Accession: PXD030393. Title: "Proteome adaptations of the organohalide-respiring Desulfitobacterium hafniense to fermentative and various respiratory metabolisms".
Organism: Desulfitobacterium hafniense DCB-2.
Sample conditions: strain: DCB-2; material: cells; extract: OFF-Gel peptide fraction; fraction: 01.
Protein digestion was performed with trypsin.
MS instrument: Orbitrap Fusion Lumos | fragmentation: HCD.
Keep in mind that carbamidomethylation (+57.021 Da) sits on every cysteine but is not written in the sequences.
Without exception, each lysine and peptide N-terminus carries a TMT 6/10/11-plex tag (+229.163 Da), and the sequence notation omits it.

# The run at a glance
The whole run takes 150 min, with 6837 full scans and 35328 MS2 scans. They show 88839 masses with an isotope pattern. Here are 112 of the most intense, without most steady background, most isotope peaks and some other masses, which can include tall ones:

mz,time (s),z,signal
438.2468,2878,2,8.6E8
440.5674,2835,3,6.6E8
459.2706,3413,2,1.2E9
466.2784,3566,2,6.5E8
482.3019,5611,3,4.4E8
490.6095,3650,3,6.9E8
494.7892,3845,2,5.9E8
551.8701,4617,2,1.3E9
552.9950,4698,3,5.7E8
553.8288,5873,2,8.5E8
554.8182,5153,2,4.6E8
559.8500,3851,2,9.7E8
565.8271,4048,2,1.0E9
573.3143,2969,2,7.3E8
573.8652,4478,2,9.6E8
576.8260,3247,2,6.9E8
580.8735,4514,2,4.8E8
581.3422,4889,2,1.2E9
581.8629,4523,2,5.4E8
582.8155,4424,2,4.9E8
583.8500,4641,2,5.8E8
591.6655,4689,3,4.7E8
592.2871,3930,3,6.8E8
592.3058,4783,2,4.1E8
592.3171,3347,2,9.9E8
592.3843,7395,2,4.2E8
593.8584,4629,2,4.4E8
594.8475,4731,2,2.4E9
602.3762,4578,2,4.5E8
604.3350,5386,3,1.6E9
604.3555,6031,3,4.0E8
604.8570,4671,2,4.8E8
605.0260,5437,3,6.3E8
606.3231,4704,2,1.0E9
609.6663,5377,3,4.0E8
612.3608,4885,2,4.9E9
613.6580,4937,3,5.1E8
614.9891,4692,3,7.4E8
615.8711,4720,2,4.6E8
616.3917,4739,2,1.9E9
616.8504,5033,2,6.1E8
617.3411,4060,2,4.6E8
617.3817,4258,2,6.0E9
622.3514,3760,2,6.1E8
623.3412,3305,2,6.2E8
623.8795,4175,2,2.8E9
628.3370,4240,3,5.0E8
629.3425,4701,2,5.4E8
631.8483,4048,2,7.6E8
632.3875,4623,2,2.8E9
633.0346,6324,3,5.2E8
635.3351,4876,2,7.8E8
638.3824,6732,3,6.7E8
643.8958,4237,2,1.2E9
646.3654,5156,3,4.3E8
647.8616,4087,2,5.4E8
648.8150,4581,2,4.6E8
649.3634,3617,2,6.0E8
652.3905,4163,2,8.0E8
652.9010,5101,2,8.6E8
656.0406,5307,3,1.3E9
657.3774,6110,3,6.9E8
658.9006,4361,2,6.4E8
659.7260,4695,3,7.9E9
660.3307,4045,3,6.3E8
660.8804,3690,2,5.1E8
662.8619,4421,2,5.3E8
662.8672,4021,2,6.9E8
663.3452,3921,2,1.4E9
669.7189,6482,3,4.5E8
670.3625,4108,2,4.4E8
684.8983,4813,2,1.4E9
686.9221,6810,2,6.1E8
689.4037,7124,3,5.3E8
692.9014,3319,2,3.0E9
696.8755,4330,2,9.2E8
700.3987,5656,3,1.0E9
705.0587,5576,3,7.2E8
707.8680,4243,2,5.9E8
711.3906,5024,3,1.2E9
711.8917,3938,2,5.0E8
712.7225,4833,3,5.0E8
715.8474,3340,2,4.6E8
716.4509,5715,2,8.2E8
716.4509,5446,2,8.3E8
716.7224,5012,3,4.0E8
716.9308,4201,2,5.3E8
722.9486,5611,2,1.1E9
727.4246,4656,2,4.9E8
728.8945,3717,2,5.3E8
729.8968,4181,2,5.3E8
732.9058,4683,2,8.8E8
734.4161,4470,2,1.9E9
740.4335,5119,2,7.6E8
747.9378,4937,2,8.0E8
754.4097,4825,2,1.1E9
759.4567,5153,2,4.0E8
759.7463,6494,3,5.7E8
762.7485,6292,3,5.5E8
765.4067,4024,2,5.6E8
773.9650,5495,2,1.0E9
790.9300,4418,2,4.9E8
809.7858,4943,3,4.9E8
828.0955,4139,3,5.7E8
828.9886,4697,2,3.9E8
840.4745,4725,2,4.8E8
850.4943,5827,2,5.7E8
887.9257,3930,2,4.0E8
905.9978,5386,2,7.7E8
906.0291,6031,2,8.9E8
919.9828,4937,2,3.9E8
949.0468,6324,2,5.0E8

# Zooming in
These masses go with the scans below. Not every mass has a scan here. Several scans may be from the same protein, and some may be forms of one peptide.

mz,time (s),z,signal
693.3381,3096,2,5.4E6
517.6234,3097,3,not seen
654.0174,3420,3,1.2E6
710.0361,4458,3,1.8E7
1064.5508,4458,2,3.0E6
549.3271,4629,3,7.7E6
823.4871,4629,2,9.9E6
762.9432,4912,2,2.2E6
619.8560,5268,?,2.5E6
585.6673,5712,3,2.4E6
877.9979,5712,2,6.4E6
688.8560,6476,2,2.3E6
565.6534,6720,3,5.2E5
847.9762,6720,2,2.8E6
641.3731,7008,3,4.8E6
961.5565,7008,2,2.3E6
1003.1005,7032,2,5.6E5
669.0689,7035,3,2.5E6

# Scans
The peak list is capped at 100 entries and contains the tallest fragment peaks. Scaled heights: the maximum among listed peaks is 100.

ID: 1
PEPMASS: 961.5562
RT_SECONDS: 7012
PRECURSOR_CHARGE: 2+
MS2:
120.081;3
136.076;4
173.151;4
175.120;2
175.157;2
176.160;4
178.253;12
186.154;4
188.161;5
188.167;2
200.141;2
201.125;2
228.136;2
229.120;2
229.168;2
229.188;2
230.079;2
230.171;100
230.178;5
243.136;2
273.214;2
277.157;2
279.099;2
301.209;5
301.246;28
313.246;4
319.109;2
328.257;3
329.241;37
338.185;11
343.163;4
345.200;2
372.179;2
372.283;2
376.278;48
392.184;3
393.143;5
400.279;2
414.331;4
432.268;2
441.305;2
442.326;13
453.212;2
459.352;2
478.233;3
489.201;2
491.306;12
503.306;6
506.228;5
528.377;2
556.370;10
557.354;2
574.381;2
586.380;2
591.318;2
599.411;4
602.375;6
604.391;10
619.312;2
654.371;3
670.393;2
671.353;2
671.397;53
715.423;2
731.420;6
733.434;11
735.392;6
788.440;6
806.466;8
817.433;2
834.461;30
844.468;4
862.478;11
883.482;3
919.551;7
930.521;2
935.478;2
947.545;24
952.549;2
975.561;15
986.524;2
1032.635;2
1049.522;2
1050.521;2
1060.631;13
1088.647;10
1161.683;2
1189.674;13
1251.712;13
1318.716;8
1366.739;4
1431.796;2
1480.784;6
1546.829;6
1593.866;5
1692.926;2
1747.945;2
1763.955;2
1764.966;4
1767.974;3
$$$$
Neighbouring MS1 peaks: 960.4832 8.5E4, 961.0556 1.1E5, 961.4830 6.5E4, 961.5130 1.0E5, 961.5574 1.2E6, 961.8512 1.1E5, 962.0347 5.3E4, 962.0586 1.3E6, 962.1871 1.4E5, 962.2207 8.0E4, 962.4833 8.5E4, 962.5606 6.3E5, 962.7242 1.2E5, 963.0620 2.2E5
Peak assignments: Y immonium 136.076 | internal LN-CO 200.141 | internal LD-CO 201.125 | internal LN 228.136 | internal LD 229.120 | internal ND 230.079 | intact tag 230.171 | internal LE 243.136 | internal YL 277.157 | internal DY 279.099 | a1 301.246 | b1 329.241 | internal LND 343.163 | internal LEE 372.179 | y1 376.278 | internal DYL 392.184 | internal NDY 393.143 | a2 414.331 | b2 442.326 | y2 491.306 | internal LNDY 506.228 | a3 528.377 | b3 556.370 | y3-H2O 586.380 | y3 604.391 | b4-NH3 654.371 | b4 671.397 | y4-H2O 715.423 | y4 733.434 | y11-H2O++ 788.440 | a5 806.466 | b5-NH3 817.433 | b5 834.461 | y5-H2O 844.468 | y5 862.478 | a6 919.551 | b6-NH3 930.521 | b6 947.545 | p-H2O++ 952.549 | y6 975.561 | a7 1032.635 | b7 1060.631 | y7 1088.647 | a8 1161.683 | b8 1189.674 | y8 1251.712 | b9 1318.716 | y9 1366.739 | b10 1431.796 | y10 1480.784 | b11 1546.829 | y11 1593.866
Rank 1: VLNDYLLEELDK
Confidence in the match: confident, 99%

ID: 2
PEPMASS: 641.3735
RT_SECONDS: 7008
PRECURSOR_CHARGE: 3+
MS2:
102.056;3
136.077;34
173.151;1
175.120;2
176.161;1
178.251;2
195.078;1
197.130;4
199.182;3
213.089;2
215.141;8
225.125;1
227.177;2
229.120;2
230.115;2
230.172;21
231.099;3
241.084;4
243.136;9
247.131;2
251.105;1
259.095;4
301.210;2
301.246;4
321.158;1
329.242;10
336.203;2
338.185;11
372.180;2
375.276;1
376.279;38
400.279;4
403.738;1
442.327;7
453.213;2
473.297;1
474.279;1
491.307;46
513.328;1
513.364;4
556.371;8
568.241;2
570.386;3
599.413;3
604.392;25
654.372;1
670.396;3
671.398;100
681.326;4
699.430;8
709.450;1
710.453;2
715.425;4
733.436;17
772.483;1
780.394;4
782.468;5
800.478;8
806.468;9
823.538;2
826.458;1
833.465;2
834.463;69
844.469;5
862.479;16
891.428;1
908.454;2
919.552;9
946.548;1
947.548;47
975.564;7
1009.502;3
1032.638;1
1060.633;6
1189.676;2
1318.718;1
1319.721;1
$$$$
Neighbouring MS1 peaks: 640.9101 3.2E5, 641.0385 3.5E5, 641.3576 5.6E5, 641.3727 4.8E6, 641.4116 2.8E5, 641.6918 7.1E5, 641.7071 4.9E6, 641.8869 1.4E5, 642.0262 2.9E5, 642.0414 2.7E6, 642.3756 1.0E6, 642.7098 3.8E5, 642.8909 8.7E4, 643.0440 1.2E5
The same neutral mass as scan 1, at another charge and at about the same time. Recurring here: that scan's b8, b9, y1, y2, y3, y4, y5 and y6.
Peak assignments: E immonium 102.056 | Y immonium 136.077 | internal LL-CO 199.182 | internal LE-CO 215.141 | internal LE-H2O 225.125 | internal LL 227.177 | internal LD 229.120 | intact tag 230.172 | internal EE-CO 231.099 | internal EE-H2O 241.084 | internal LE 243.136 | internal EE 259.095 | a1 301.246 | b1 329.242 | internal LEE 372.180 | y1 376.279 | b2 442.327 | y2-H2O 473.297 | y2-NH3 474.279 | y2 491.307 | b3 556.371 | y3 604.392 | b4-NH3 654.372 | b4 671.398 | y4-H2O 715.425 | y4 733.436 | a5 806.468 | b5 834.463 | y5-H2O 844.469 | y5 862.479 | a6 919.552 | b6 947.548 | y6 975.564 | a7 1032.638 | b7 1060.633 | b8 1189.676 | b9 1318.718 | b9 isotope 1319.721
Rank 1: VLNDYLLEELDK
Confidence in the match: confident, 99%

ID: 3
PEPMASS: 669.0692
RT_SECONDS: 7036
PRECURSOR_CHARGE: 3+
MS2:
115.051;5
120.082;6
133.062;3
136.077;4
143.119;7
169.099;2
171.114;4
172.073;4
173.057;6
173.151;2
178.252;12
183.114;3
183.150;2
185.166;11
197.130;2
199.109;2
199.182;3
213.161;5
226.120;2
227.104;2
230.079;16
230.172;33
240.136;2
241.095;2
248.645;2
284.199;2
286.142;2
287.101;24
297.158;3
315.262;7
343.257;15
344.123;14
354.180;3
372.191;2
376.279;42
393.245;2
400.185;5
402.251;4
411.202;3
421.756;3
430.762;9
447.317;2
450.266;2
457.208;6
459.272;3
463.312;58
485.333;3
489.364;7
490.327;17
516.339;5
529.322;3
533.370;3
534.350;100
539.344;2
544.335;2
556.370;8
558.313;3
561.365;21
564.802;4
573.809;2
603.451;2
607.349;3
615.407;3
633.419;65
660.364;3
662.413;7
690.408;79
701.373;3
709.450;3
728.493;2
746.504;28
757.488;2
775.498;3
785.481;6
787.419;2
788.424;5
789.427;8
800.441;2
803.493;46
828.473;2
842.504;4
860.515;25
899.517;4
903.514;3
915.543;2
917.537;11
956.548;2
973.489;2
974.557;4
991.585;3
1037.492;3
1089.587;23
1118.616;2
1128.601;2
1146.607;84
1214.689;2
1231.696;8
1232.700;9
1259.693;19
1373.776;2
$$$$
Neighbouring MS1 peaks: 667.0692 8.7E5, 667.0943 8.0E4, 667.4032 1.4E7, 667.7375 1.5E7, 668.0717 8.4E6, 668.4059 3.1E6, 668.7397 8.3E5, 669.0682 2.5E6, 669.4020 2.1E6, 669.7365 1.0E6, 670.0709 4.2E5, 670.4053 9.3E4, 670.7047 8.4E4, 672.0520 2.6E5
Peak assignments: internal GG 115.051 | F immonium 120.082 | internal LG-CO 143.119 | internal LG 171.114 | internal GGG 172.073 | internal GD 173.057 | internal LV-CO 185.166 | internal LV 213.161 | internal GGD 230.079 | intact tag 230.172 | internal GLL 284.199 | internal DGL 286.142 | internal GGGD 287.101 | a1 315.262 | b1 343.257 | y1 376.279 | y2 463.312 | b2 490.327 | y3-H2O 516.339 | a3 533.370 | y3 534.350 | b3 561.365 | y4-H2O 615.407 | y4 633.419 | a4 662.413 | b4 690.408 | y5-H2O 728.493 | y5 746.504 | a5 775.498 | b5-H2O 785.481 | b5 803.493 | b6-H2O 842.504 | b6 860.515 | b7 917.537 | b8-H2O 956.548 | b8 974.557 | b9 1089.587 | a10 1118.616 | b10-H2O 1128.601 | b10 1146.607 | a11 1231.696 | a11 isotope 1232.700 | b11 1259.693
Rank 1: IFAELGGGDGLLVASK
Confidence in the match: confident, 99%

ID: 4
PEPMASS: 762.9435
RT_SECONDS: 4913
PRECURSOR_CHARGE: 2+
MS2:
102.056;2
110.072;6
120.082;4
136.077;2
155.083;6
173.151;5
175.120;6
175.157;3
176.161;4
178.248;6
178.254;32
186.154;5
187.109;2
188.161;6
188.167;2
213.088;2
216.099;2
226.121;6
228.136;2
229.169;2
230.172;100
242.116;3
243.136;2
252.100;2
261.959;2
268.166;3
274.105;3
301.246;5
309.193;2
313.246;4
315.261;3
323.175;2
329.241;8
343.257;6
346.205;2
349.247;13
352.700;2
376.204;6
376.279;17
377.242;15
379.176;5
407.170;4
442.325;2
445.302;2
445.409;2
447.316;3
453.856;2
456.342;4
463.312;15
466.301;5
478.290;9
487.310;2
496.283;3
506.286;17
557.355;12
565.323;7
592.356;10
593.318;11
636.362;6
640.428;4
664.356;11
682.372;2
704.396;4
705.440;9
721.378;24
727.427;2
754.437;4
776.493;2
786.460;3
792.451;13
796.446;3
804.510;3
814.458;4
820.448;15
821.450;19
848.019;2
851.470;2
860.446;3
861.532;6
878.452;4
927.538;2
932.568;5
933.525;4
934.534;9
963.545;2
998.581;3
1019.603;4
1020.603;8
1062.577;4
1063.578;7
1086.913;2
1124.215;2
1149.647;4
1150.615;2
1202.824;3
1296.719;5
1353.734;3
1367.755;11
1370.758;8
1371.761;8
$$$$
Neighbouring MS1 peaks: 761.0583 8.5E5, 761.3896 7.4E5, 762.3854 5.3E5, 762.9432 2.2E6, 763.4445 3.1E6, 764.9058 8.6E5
Peak assignments: E immonium 102.056 | F immonium 120.082 | internal SAG 216.099 | internal AGV 228.136 | intact tag 230.172 | a1 349.247 | y1 376.279 | b1 377.242 | y2-H2O 445.302 | y2 463.312 | a2 478.290 | b2 506.286 | a3 565.323 | y3 592.356 | b3 593.318 | a4 636.362 | b4 664.356 | y4 705.440 | b5 721.378 | p-NH3++ 754.437 | a6 792.451 | y5 804.510 | b6 820.448 | y6 861.532 | y7 932.568 | b7 933.525 | y8 1019.603 | b8 1062.577
Rank 1: FESAGVIESK
Confidence in the match: confident, 99%

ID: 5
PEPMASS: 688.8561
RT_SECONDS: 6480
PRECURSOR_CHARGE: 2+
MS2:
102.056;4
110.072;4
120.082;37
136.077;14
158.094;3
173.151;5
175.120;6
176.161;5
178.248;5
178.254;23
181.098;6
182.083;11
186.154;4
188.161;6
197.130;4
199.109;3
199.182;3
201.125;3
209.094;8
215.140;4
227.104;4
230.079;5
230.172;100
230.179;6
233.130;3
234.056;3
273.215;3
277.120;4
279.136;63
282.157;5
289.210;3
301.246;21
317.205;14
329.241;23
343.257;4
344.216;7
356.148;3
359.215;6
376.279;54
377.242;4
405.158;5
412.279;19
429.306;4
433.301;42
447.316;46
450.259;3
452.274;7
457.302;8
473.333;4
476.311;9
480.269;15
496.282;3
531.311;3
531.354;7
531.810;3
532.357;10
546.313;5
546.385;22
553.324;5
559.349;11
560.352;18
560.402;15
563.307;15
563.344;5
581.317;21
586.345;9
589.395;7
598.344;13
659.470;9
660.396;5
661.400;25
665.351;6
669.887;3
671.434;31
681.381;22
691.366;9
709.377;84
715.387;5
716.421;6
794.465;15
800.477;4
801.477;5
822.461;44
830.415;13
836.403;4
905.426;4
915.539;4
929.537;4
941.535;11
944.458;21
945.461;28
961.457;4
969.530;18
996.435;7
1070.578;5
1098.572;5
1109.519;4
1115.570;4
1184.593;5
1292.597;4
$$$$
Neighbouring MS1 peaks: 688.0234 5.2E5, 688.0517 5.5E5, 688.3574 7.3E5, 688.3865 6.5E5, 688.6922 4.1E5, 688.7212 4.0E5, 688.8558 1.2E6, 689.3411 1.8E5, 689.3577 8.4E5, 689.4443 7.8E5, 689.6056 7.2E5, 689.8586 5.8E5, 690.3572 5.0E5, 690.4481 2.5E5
Peak assignments: E immonium 102.056 | F immonium 120.082 | Y immonium 136.077 | y1 182.083 | intact tag 230.172 | y2 279.136 | a1 289.210 | b1 317.205 | a2 452.274 | b2 480.269 | a3 553.324 | b3-H2O 563.307 | b3 581.317 | a4 681.381 | b4-H2O 691.366 | b4 709.377 | a5 794.465 | b5 822.461 | a6 941.535 | b6 969.530 | a7 1070.578 | b7 1098.572
Rank 1: SYTQLFEPY
Confidence in the match: confident, 99%

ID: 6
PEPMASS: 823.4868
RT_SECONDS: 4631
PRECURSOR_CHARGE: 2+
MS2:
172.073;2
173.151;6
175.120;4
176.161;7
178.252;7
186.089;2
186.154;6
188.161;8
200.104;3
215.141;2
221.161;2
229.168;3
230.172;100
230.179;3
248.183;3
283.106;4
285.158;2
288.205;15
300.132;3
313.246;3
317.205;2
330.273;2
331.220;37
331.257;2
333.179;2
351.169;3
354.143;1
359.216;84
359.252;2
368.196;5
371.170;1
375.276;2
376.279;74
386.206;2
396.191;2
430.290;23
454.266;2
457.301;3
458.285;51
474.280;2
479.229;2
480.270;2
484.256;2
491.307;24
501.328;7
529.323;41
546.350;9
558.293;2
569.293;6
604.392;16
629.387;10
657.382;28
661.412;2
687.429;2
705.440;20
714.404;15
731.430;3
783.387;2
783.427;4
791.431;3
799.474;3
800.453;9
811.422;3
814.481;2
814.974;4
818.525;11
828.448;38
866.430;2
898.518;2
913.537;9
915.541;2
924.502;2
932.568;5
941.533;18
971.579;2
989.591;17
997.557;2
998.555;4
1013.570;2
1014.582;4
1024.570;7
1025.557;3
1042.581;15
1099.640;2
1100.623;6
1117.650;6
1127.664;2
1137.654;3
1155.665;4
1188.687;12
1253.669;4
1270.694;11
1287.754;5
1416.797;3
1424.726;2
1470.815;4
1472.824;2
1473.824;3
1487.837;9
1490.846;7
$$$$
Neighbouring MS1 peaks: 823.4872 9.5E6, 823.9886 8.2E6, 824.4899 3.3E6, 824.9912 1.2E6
Peak assignments: internal GN 172.073 | internal QG 186.089 | internal AQ 200.104 | internal LT 215.141 | intact tag 230.172 | internal GNL 285.158 | internal QGN 300.132 | a1 331.220 | b1 359.216 | y1-NH3 359.252 | internal AQGN 371.170 | y1 376.279 | internal GNLT 386.206 | a2 430.290 | b2 458.285 | y2-NH3 474.280 | y2 491.307 | a3 501.328 | b3 529.323 | y3 604.392 | a4 629.387 | b4 657.382 | y4-H2O 687.429 | y4 705.440 | b5 714.404 | a6 800.453 | b6-NH3 811.422 | p-H2O++ 814.481 | p-NH3++ 814.974 | y5 818.525 | b6 828.448 | a7 913.537 | y6-NH3 915.541 | b7-NH3 924.502 | y6 932.568 | b7 941.533 | y7-H2O 971.579 | y7 989.591 | a8 1014.582 | b8-H2O 1024.570 | b8-NH3 1025.557 | b8 1042.581 | y8-H2O 1099.640 | y8-NH3 1100.623 | y8 1117.650 | a9 1127.664 | b9-H2O 1137.654 | b9 1155.665 | y9 1188.687 | b10-NH3 1253.669 | b10 1270.694 | y10 1287.754
Rank 1: EVAQGNLTIDK
Confidence in the match: confident, 99%

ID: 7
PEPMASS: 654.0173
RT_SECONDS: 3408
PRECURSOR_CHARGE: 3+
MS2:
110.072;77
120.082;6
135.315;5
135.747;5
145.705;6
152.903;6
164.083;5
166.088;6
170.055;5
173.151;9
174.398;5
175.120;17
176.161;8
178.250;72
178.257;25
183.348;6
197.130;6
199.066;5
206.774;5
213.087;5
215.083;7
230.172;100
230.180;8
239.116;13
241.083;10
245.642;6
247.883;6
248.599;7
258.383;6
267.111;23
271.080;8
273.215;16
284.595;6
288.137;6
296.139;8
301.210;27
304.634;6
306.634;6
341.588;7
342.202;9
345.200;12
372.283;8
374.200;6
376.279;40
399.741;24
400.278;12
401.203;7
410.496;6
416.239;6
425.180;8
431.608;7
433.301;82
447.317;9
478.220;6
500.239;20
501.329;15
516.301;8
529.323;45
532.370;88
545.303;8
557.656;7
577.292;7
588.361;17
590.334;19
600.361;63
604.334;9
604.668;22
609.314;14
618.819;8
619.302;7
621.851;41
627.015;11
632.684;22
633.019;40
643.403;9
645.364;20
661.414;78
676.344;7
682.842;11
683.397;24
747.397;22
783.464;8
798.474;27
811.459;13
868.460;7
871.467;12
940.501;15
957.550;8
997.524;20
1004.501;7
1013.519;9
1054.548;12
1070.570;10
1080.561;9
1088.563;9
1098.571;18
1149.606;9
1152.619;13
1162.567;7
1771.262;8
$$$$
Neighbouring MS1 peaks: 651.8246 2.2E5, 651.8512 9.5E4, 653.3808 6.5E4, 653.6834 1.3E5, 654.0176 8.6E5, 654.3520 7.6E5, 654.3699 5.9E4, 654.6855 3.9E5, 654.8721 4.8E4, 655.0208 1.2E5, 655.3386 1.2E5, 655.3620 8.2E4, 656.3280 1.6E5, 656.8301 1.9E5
Peak assignments: H immonium 110.072 | intact tag 230.172 | a1 273.215 | internal GTH 296.139 | b1 301.210 | a2 372.283 | y1 376.279 | y5++ 399.741 | b2 400.278 | internal EGTH 425.180 | y2 433.301 | a3 501.329 | b3 529.323 | y3 532.370 | b4 600.361 | p-CH4SO+++ 632.684 | p-CH4SO+++ isotope 633.019 | y4-H2O 643.403 | y4 661.414 | b5-CH4SO 683.397 | b5 747.397 | y5 798.474 | b6-CH4SO 811.459 | b7-CH4SO 940.501 | b8-CH4SO 997.524 | b7 1004.501 | b9-CH4SO 1098.571 | b9 1162.567
Rank 1: AVEAM[+15.9949]QEGTHEVGK
Confidence in the match: confident, 99%

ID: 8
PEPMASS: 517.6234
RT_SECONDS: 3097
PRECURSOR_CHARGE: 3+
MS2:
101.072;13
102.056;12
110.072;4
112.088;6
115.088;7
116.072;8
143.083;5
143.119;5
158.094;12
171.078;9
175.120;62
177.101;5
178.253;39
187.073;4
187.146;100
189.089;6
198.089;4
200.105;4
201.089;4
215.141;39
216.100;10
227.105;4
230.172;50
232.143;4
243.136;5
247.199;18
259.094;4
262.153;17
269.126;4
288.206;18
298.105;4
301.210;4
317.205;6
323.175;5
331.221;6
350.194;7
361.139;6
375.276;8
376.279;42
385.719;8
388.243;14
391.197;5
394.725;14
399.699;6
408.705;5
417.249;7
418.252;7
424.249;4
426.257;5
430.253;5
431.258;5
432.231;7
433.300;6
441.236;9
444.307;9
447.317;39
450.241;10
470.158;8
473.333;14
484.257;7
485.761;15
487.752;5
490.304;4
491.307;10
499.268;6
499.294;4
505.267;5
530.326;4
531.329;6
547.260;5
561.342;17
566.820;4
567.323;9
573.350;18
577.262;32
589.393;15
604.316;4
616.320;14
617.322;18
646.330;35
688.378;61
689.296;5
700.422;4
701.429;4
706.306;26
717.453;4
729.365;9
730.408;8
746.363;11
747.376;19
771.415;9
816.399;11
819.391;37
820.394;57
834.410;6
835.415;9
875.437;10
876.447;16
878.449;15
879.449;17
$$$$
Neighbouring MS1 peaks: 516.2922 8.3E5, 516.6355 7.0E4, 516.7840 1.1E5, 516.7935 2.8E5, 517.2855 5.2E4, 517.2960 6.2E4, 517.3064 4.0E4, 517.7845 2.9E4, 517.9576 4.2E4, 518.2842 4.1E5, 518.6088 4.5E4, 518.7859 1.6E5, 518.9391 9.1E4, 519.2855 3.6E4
Peak assignments: Q immonium 101.072 | E immonium 102.056 | intact tag 230.172 | b1 317.205 | y1 376.279 | b2 388.243 | y2 447.317 | y4 589.393 | b4 646.330 | y5-NH3 700.422 | y5 717.453 | b5-H2O 729.365 | b5 747.376 | b6-H2O 816.399 | b6 834.410
Rank 1: SAEETSQAAAK
Confidence in the match: confident, 99%

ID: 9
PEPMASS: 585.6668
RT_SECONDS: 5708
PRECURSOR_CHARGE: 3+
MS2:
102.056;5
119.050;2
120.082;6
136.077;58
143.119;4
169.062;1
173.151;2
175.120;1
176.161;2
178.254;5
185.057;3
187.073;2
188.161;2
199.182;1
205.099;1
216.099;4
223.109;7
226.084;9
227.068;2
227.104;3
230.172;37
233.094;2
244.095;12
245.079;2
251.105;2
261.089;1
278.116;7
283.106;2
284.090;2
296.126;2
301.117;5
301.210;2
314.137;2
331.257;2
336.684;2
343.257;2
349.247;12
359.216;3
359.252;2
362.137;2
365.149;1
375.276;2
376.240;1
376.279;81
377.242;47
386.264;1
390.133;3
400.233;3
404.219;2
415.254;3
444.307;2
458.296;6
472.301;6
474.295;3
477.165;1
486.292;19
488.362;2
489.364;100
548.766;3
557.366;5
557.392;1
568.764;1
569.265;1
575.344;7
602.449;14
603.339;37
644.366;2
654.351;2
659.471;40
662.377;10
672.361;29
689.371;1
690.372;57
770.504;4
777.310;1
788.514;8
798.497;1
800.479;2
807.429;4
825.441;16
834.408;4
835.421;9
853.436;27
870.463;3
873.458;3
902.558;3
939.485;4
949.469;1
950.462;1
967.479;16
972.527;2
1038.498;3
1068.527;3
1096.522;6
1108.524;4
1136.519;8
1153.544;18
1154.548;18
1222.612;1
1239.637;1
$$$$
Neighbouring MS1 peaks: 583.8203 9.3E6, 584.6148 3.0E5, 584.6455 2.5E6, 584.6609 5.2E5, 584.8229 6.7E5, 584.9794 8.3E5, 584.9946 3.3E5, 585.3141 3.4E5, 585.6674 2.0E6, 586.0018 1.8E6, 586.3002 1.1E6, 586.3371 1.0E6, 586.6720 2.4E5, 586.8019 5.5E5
Peak assignments: E immonium 102.056 | F immonium 120.082 | Y immonium 136.077 | internal EG-H2O 169.062 | internal EG 187.073 | internal NE-CO 216.099 | internal SY-CO 223.109 | internal NE-H2O 226.084 | internal PE 227.104 | intact tag 230.172 | internal SY-H2O 233.094 | internal NE 244.095 | internal SY 251.105 | internal YN 278.116 | internal NEG-H2O 283.106 | internal PES-H2O 296.126 | internal NEG 301.117 | internal PES 314.137 | a1 349.247 | y1-NH3 359.252 | internal SYN 365.149 | y1 376.279 | b1 377.242 | b2 474.295 | y2 489.364 | a3 575.344 | y3 602.449 | b3 603.339 | y4 659.471 | a4 662.377 | b4-H2O 672.361 | b4 690.372 | y5-H2O 770.504 | y5 788.514 | a5 825.441 | b5-H2O 835.421 | b5 853.436 | y6 902.558 | a6 939.485 | b6-H2O 949.469 | b6-NH3 950.462 | b6 967.479 | a7 1068.527 | b7 1096.522 | b8-NH3 1136.519 | b8 1153.544 | b8 isotope 1154.548
Rank 1: FPESYNEGLLK
Confidence in the match: confident, 99%

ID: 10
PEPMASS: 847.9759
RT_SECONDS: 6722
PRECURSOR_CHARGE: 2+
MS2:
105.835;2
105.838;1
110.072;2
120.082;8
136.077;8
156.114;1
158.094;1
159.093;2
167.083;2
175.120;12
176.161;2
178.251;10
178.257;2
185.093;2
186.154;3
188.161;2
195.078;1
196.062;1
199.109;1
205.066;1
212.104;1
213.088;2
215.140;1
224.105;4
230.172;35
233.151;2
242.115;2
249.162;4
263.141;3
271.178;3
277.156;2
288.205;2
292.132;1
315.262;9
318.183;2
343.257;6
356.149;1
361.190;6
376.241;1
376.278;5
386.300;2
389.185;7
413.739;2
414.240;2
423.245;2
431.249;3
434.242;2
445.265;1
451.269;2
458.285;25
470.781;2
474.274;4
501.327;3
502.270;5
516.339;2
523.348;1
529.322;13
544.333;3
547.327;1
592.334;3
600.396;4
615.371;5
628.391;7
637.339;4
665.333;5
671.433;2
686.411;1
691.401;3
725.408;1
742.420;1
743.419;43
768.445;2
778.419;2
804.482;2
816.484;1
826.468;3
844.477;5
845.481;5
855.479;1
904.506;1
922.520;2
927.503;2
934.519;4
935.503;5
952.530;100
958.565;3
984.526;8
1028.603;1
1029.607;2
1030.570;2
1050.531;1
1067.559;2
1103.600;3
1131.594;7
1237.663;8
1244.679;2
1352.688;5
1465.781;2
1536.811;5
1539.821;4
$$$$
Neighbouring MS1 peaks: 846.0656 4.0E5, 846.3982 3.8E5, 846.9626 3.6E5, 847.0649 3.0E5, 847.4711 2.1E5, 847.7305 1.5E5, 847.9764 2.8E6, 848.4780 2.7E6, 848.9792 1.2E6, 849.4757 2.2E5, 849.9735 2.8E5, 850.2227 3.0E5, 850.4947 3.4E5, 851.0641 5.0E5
Peak assignments: F immonium 120.082 | Y immonium 136.077 | y1-NH3 158.094 | internal PS-H2O 167.083 | y1 175.120 | internal PS 185.093 | internal DP 213.088 | internal PSG-H2O 224.105 | intact tag 230.172 | internal PSG 242.115 | internal LY-CO 249.162 | y2-NH3 271.178 | internal LY 277.156 | y2 288.205 | internal SGF 292.132 | a1 315.262 | internal GFL 318.183 | b1 343.257 | internal PSGF 389.185 | y3-NH3 434.242 | y3 451.269 | b2 458.285 | a3 501.327 | internal PSGFL 502.270 | b3 529.322 | y4-NH3 547.327 | a4 600.396 | b4 628.391 | internal PSGFLY 665.333 | b5-H2O 725.408 | b5 743.419 | y6 768.445 | y7 855.479 | b7 927.503 | y8-H2O 934.519 | y8-NH3 935.503 | y8 952.530 | b8 984.526 | y9-NH3 1050.531 | y9 1067.559 | a9 1103.600 | b9 1131.594 | y11 1237.663 | b10 1244.679 | y12 1352.688
Rank 1: IDAVDPSGFLYIR
Confidence in the match: confident, 99%

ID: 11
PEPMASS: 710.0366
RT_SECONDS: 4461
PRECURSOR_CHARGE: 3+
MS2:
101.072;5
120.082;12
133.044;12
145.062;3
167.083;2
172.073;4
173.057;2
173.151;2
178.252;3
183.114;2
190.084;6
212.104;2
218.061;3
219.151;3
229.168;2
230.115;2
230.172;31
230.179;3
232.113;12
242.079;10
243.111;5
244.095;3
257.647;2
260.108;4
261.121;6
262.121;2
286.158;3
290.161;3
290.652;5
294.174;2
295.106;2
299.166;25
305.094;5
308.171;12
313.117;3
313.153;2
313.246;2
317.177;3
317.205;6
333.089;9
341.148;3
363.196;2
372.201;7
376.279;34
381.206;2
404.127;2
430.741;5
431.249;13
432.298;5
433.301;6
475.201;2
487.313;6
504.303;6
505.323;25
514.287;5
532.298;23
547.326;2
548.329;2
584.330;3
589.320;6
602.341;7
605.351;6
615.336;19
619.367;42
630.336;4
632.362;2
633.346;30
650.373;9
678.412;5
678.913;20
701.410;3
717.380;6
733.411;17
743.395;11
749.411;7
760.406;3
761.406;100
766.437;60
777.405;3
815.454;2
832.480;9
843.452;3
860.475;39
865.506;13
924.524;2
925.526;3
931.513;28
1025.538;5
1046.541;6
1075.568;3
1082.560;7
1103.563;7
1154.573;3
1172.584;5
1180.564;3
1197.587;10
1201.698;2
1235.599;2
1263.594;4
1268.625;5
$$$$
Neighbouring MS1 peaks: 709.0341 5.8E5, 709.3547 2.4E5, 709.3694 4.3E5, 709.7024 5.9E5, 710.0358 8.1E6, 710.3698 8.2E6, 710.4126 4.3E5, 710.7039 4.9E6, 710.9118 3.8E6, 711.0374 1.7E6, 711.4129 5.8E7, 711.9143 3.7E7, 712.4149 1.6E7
Peak assignments: Q immonium 101.072 | F immonium 120.082 | C(cam) immonium 133.044 | internal N[+0.9840]G-CO 145.062 | internal N[+0.9840]G 173.057 | internal TQ-H2O 212.104 | internal GC 218.061 | internal TQ 230.115 | intact tag 230.172 | internal CV-CO 232.113 | internal NE 244.095 | internal CV 260.108 | internal FN 262.121 | b1 317.205 | internal N[+0.9840]GC 333.089 | y1 376.279 | internal AN[+0.9840]GC 404.127 | b2 431.249 | y2-H2O 487.313 | a3 504.303 | y2 505.323 | b3-H2O 514.287 | b3 532.298 | y3-NH3 602.341 | a4 605.351 | b4-H2O 615.336 | y3 619.367 | b4 633.346 | a5 733.411 | b5-H2O 743.395 | y4-NH3 749.411 | b5 761.406 | y4 766.437 | a6 832.480 | b6-NH3 843.452 | b6 860.475 | y5 865.506 | b7 931.513 | y6 1025.538 | b8 1046.541 | a9 1075.568 | y7 1082.560 | b9 1103.563 | y8-NH3 1180.564 | y8 1197.587 | a10 1235.599 | b10 1263.594 | y9 1268.625
Rank 1: SNTTQVAN[+0.9840]GCVFNEK
Confidence in the match: confident, 99%

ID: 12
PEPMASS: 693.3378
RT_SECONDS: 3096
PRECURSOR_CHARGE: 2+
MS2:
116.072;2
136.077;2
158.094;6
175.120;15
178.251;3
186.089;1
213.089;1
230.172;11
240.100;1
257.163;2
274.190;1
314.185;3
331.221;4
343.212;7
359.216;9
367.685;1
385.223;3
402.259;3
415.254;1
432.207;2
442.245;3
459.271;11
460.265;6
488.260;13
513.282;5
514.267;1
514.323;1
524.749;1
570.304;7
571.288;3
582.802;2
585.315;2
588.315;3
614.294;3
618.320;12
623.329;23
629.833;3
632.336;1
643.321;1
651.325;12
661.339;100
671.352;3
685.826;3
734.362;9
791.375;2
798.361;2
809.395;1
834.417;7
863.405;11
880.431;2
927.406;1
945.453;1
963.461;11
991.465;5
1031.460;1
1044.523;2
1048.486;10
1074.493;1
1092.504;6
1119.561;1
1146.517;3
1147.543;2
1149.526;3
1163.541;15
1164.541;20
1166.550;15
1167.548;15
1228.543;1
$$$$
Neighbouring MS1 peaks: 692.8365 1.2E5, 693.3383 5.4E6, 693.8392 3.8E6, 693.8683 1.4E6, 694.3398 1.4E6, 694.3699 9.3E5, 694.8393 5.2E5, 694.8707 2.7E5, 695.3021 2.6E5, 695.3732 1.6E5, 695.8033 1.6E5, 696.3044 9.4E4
Peak assignments: Y immonium 136.077 | y1-NH3 158.094 | y1 175.120 | intact tag 230.172 | y2-NH3 257.163 | y2 274.190 | y3-NH3 314.185 | a1 331.221 | b1 359.216 | y4-NH3 442.245 | y4 459.271 | a2 460.265 | b2 488.260 | y5-H2O 570.304 | y5-NH3 571.288 | y5 588.315 | a3 623.329 | b3 651.325 | p-CH4SO++ 661.339 | y6-CH4SO 671.352 | b4-CH4SO 734.362 | b4 798.361 | y7-CH4SO 834.417 | b5-CH4SO 863.405 | b5 927.406 | y8-CH4SO 963.461 | b6-CH4SO 991.465 | b7-CH4SO 1048.486
Rank 1: EEYM[+15.9949]EQGVR
Confidence in the match: confident, 99%

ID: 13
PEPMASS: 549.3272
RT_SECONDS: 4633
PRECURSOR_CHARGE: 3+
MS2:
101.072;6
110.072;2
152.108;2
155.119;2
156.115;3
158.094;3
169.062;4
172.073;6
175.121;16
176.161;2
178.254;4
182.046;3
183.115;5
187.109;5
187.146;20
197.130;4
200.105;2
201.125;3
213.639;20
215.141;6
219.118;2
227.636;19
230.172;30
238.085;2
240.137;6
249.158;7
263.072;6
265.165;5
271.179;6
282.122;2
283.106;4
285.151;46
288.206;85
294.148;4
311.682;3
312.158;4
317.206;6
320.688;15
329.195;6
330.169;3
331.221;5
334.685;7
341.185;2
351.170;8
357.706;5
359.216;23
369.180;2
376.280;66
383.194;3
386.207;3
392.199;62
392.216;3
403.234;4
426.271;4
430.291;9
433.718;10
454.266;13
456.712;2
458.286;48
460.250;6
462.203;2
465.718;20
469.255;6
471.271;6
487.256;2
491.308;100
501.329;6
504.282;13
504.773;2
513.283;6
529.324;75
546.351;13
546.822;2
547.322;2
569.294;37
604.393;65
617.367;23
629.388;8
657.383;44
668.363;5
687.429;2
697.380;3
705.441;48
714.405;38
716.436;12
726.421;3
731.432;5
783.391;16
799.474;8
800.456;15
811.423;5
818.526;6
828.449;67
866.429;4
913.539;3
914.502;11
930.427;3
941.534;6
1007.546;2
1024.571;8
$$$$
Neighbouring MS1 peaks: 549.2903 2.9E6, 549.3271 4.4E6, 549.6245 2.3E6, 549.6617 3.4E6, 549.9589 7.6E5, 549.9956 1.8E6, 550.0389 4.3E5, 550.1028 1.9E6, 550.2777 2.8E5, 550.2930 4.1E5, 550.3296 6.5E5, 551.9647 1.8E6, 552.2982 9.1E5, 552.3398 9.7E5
Same neutral mass as scan 6, in a different charge state and at about the same time. Shared peaks include scan 6's b5, b6, b7, y1, y2, y3, y4 and y5.
Peak assignments: Q immonium 101.072 | internal GN 172.073 | internal LT-CO 187.146 | internal LT-H2O 197.130 | internal AQ 200.105 | internal LT 215.141 | intact tag 230.172 | internal TID-H2O 312.158 | internal TID 330.169 | a1 331.221 | b1 359.216 | y1 376.280 | internal GNLT 386.207 | a2 430.291 | b2 458.286 | y2 491.308 | a3 501.329 | b3 529.324 | y3 604.393 | a4 629.388 | b4 657.383 | y4-H2O 687.429 | b5-NH3 697.380 | y4 705.441 | b5 714.405 | a6 800.456 | b6-NH3 811.423 | y5 818.526 | b6 828.449 | a7 913.539 | b7 941.534 | b8-H2O 1024.571
Rank 1: EVAQGNLTIDK
Confidence in the match: confident, 99%

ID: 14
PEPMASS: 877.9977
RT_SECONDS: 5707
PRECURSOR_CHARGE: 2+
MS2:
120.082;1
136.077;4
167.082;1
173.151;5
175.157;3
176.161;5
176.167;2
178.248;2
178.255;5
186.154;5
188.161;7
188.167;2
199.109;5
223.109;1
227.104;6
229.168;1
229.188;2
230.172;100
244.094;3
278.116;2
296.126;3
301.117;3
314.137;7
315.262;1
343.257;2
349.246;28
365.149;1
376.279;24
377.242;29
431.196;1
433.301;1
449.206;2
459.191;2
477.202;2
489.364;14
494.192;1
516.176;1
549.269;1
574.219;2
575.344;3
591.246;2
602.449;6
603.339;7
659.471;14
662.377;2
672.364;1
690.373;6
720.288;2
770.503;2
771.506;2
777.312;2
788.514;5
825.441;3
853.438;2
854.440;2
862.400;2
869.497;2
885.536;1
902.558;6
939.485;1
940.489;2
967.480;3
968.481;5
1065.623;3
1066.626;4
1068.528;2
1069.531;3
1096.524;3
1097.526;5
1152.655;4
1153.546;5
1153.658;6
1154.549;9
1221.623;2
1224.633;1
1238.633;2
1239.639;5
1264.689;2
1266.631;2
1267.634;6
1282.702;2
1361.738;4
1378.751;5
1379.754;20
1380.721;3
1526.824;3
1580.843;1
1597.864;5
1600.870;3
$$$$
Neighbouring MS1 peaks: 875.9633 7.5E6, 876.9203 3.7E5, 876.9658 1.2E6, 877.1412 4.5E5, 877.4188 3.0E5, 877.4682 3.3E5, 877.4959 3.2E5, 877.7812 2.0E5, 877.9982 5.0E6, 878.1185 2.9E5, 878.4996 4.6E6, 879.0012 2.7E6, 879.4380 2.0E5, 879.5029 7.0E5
Same neutral mass as scan 9, in a different charge state and at about the same time. Recurring here: that scan's b7, b8, y1, y2, y3, y4, y5 and y6.
Peak assignments: F immonium 120.082 | Y immonium 136.077 | intact tag 230.172 | internal PES-H2O 296.126 | internal NEG 301.117 | internal PES 314.137 | a1 349.246 | internal SYN 365.149 | y1 376.279 | b1 377.242 | internal PESY 477.202 | y2 489.364 | internal ESYN 494.192 | a3 575.344 | internal PESYN 591.246 | y3 602.449 | b3 603.339 | y4 659.471 | a4 662.377 | b4-H2O 672.364 | b4 690.373 | internal PESYNE 720.288 | y5-H2O 770.503 | y5 788.514 | a5 825.441 | b5 853.438 | b5 isotope 854.440 | y6-NH3 885.536 | y6 902.558 | a6 939.485 | b6 967.480 | y7 1065.623 | a7 1068.528 | b7 1096.524 | b7 isotope 1097.526 | y8 1152.655 | b8 1153.546 | a9 1238.633 | b9 1266.631 | y10-NH3 1361.738 | y10 1378.751
Rank 1: FPESYNEGLLK
Confidence in the match: confident, 99%

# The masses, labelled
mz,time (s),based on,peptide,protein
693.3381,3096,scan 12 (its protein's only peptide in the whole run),EEYM[+15.9949]EQGVR,Glycosyl transferase group 1 (B8FWJ9) (rests on one peptide)
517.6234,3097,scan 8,SAEETSQAAAK,Methyl-accepting chemotaxis sensory transducer with Cache sensor (B8FY42)
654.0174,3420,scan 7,AVEAM[+15.9949]QEGTHEVGK,Methyl-accepting chemotaxis sensory transducer with Cache sensor (B8FY42)
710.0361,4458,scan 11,SNTTQVAN[+0.9840]GCVFNEK,codY
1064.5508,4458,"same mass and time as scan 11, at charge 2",SNTTQVAN[+0.9840]GCVFNEK,codY
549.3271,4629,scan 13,EVAQGNLTIDK,Methyl-accepting chemotaxis sensory transducer with Cache sensor (B8FY42)
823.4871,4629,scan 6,EVAQGNLTIDK,Methyl-accepting chemotaxis sensory transducer with Cache sensor (B8FY42)
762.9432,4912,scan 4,FESAGVIESK,codY
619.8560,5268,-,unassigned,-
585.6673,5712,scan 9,FPESYNEGLLK,codY
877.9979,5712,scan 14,FPESYNEGLLK,codY
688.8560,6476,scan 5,SYTQLFEPY,Methyl-accepting chemotaxis sensory transducer with Cache sensor (B8FY42)
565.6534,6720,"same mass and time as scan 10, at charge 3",IDAVDPSGFLYIR,Methyl-accepting chemotaxis sensory transducer with Cache sensor (B8FY42)
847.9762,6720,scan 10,IDAVDPSGFLYIR,Methyl-accepting chemotaxis sensory transducer with Cache sensor (B8FY42)
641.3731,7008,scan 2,VLNDYLLEELDK,codY
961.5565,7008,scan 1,VLNDYLLEELDK,codY
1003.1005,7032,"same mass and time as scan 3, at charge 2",IFAELGGGDGLLVASK,codY
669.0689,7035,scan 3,IFAELGGGDGLLVASK,codY

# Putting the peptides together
- Scans 1, 2, 3, 4, 9, 11 and 14: 5 peptides of Global transcriptional regulator CodY (codY, B8FRG7). These scans cover residues 73-83, 89-103, 192-207, 226-235 and 246-257 of its 262 residues.
- Scans 5, 6, 7, 8, 10 and 13: 5 peptides of Methyl-accepting chemotaxis sensory transducer with Cache sensor (Dhaf_0078, B8FY42). These scans cover residues 124-136, 167-175, 245-255, 358-368 and 474-487 of its 588 residues.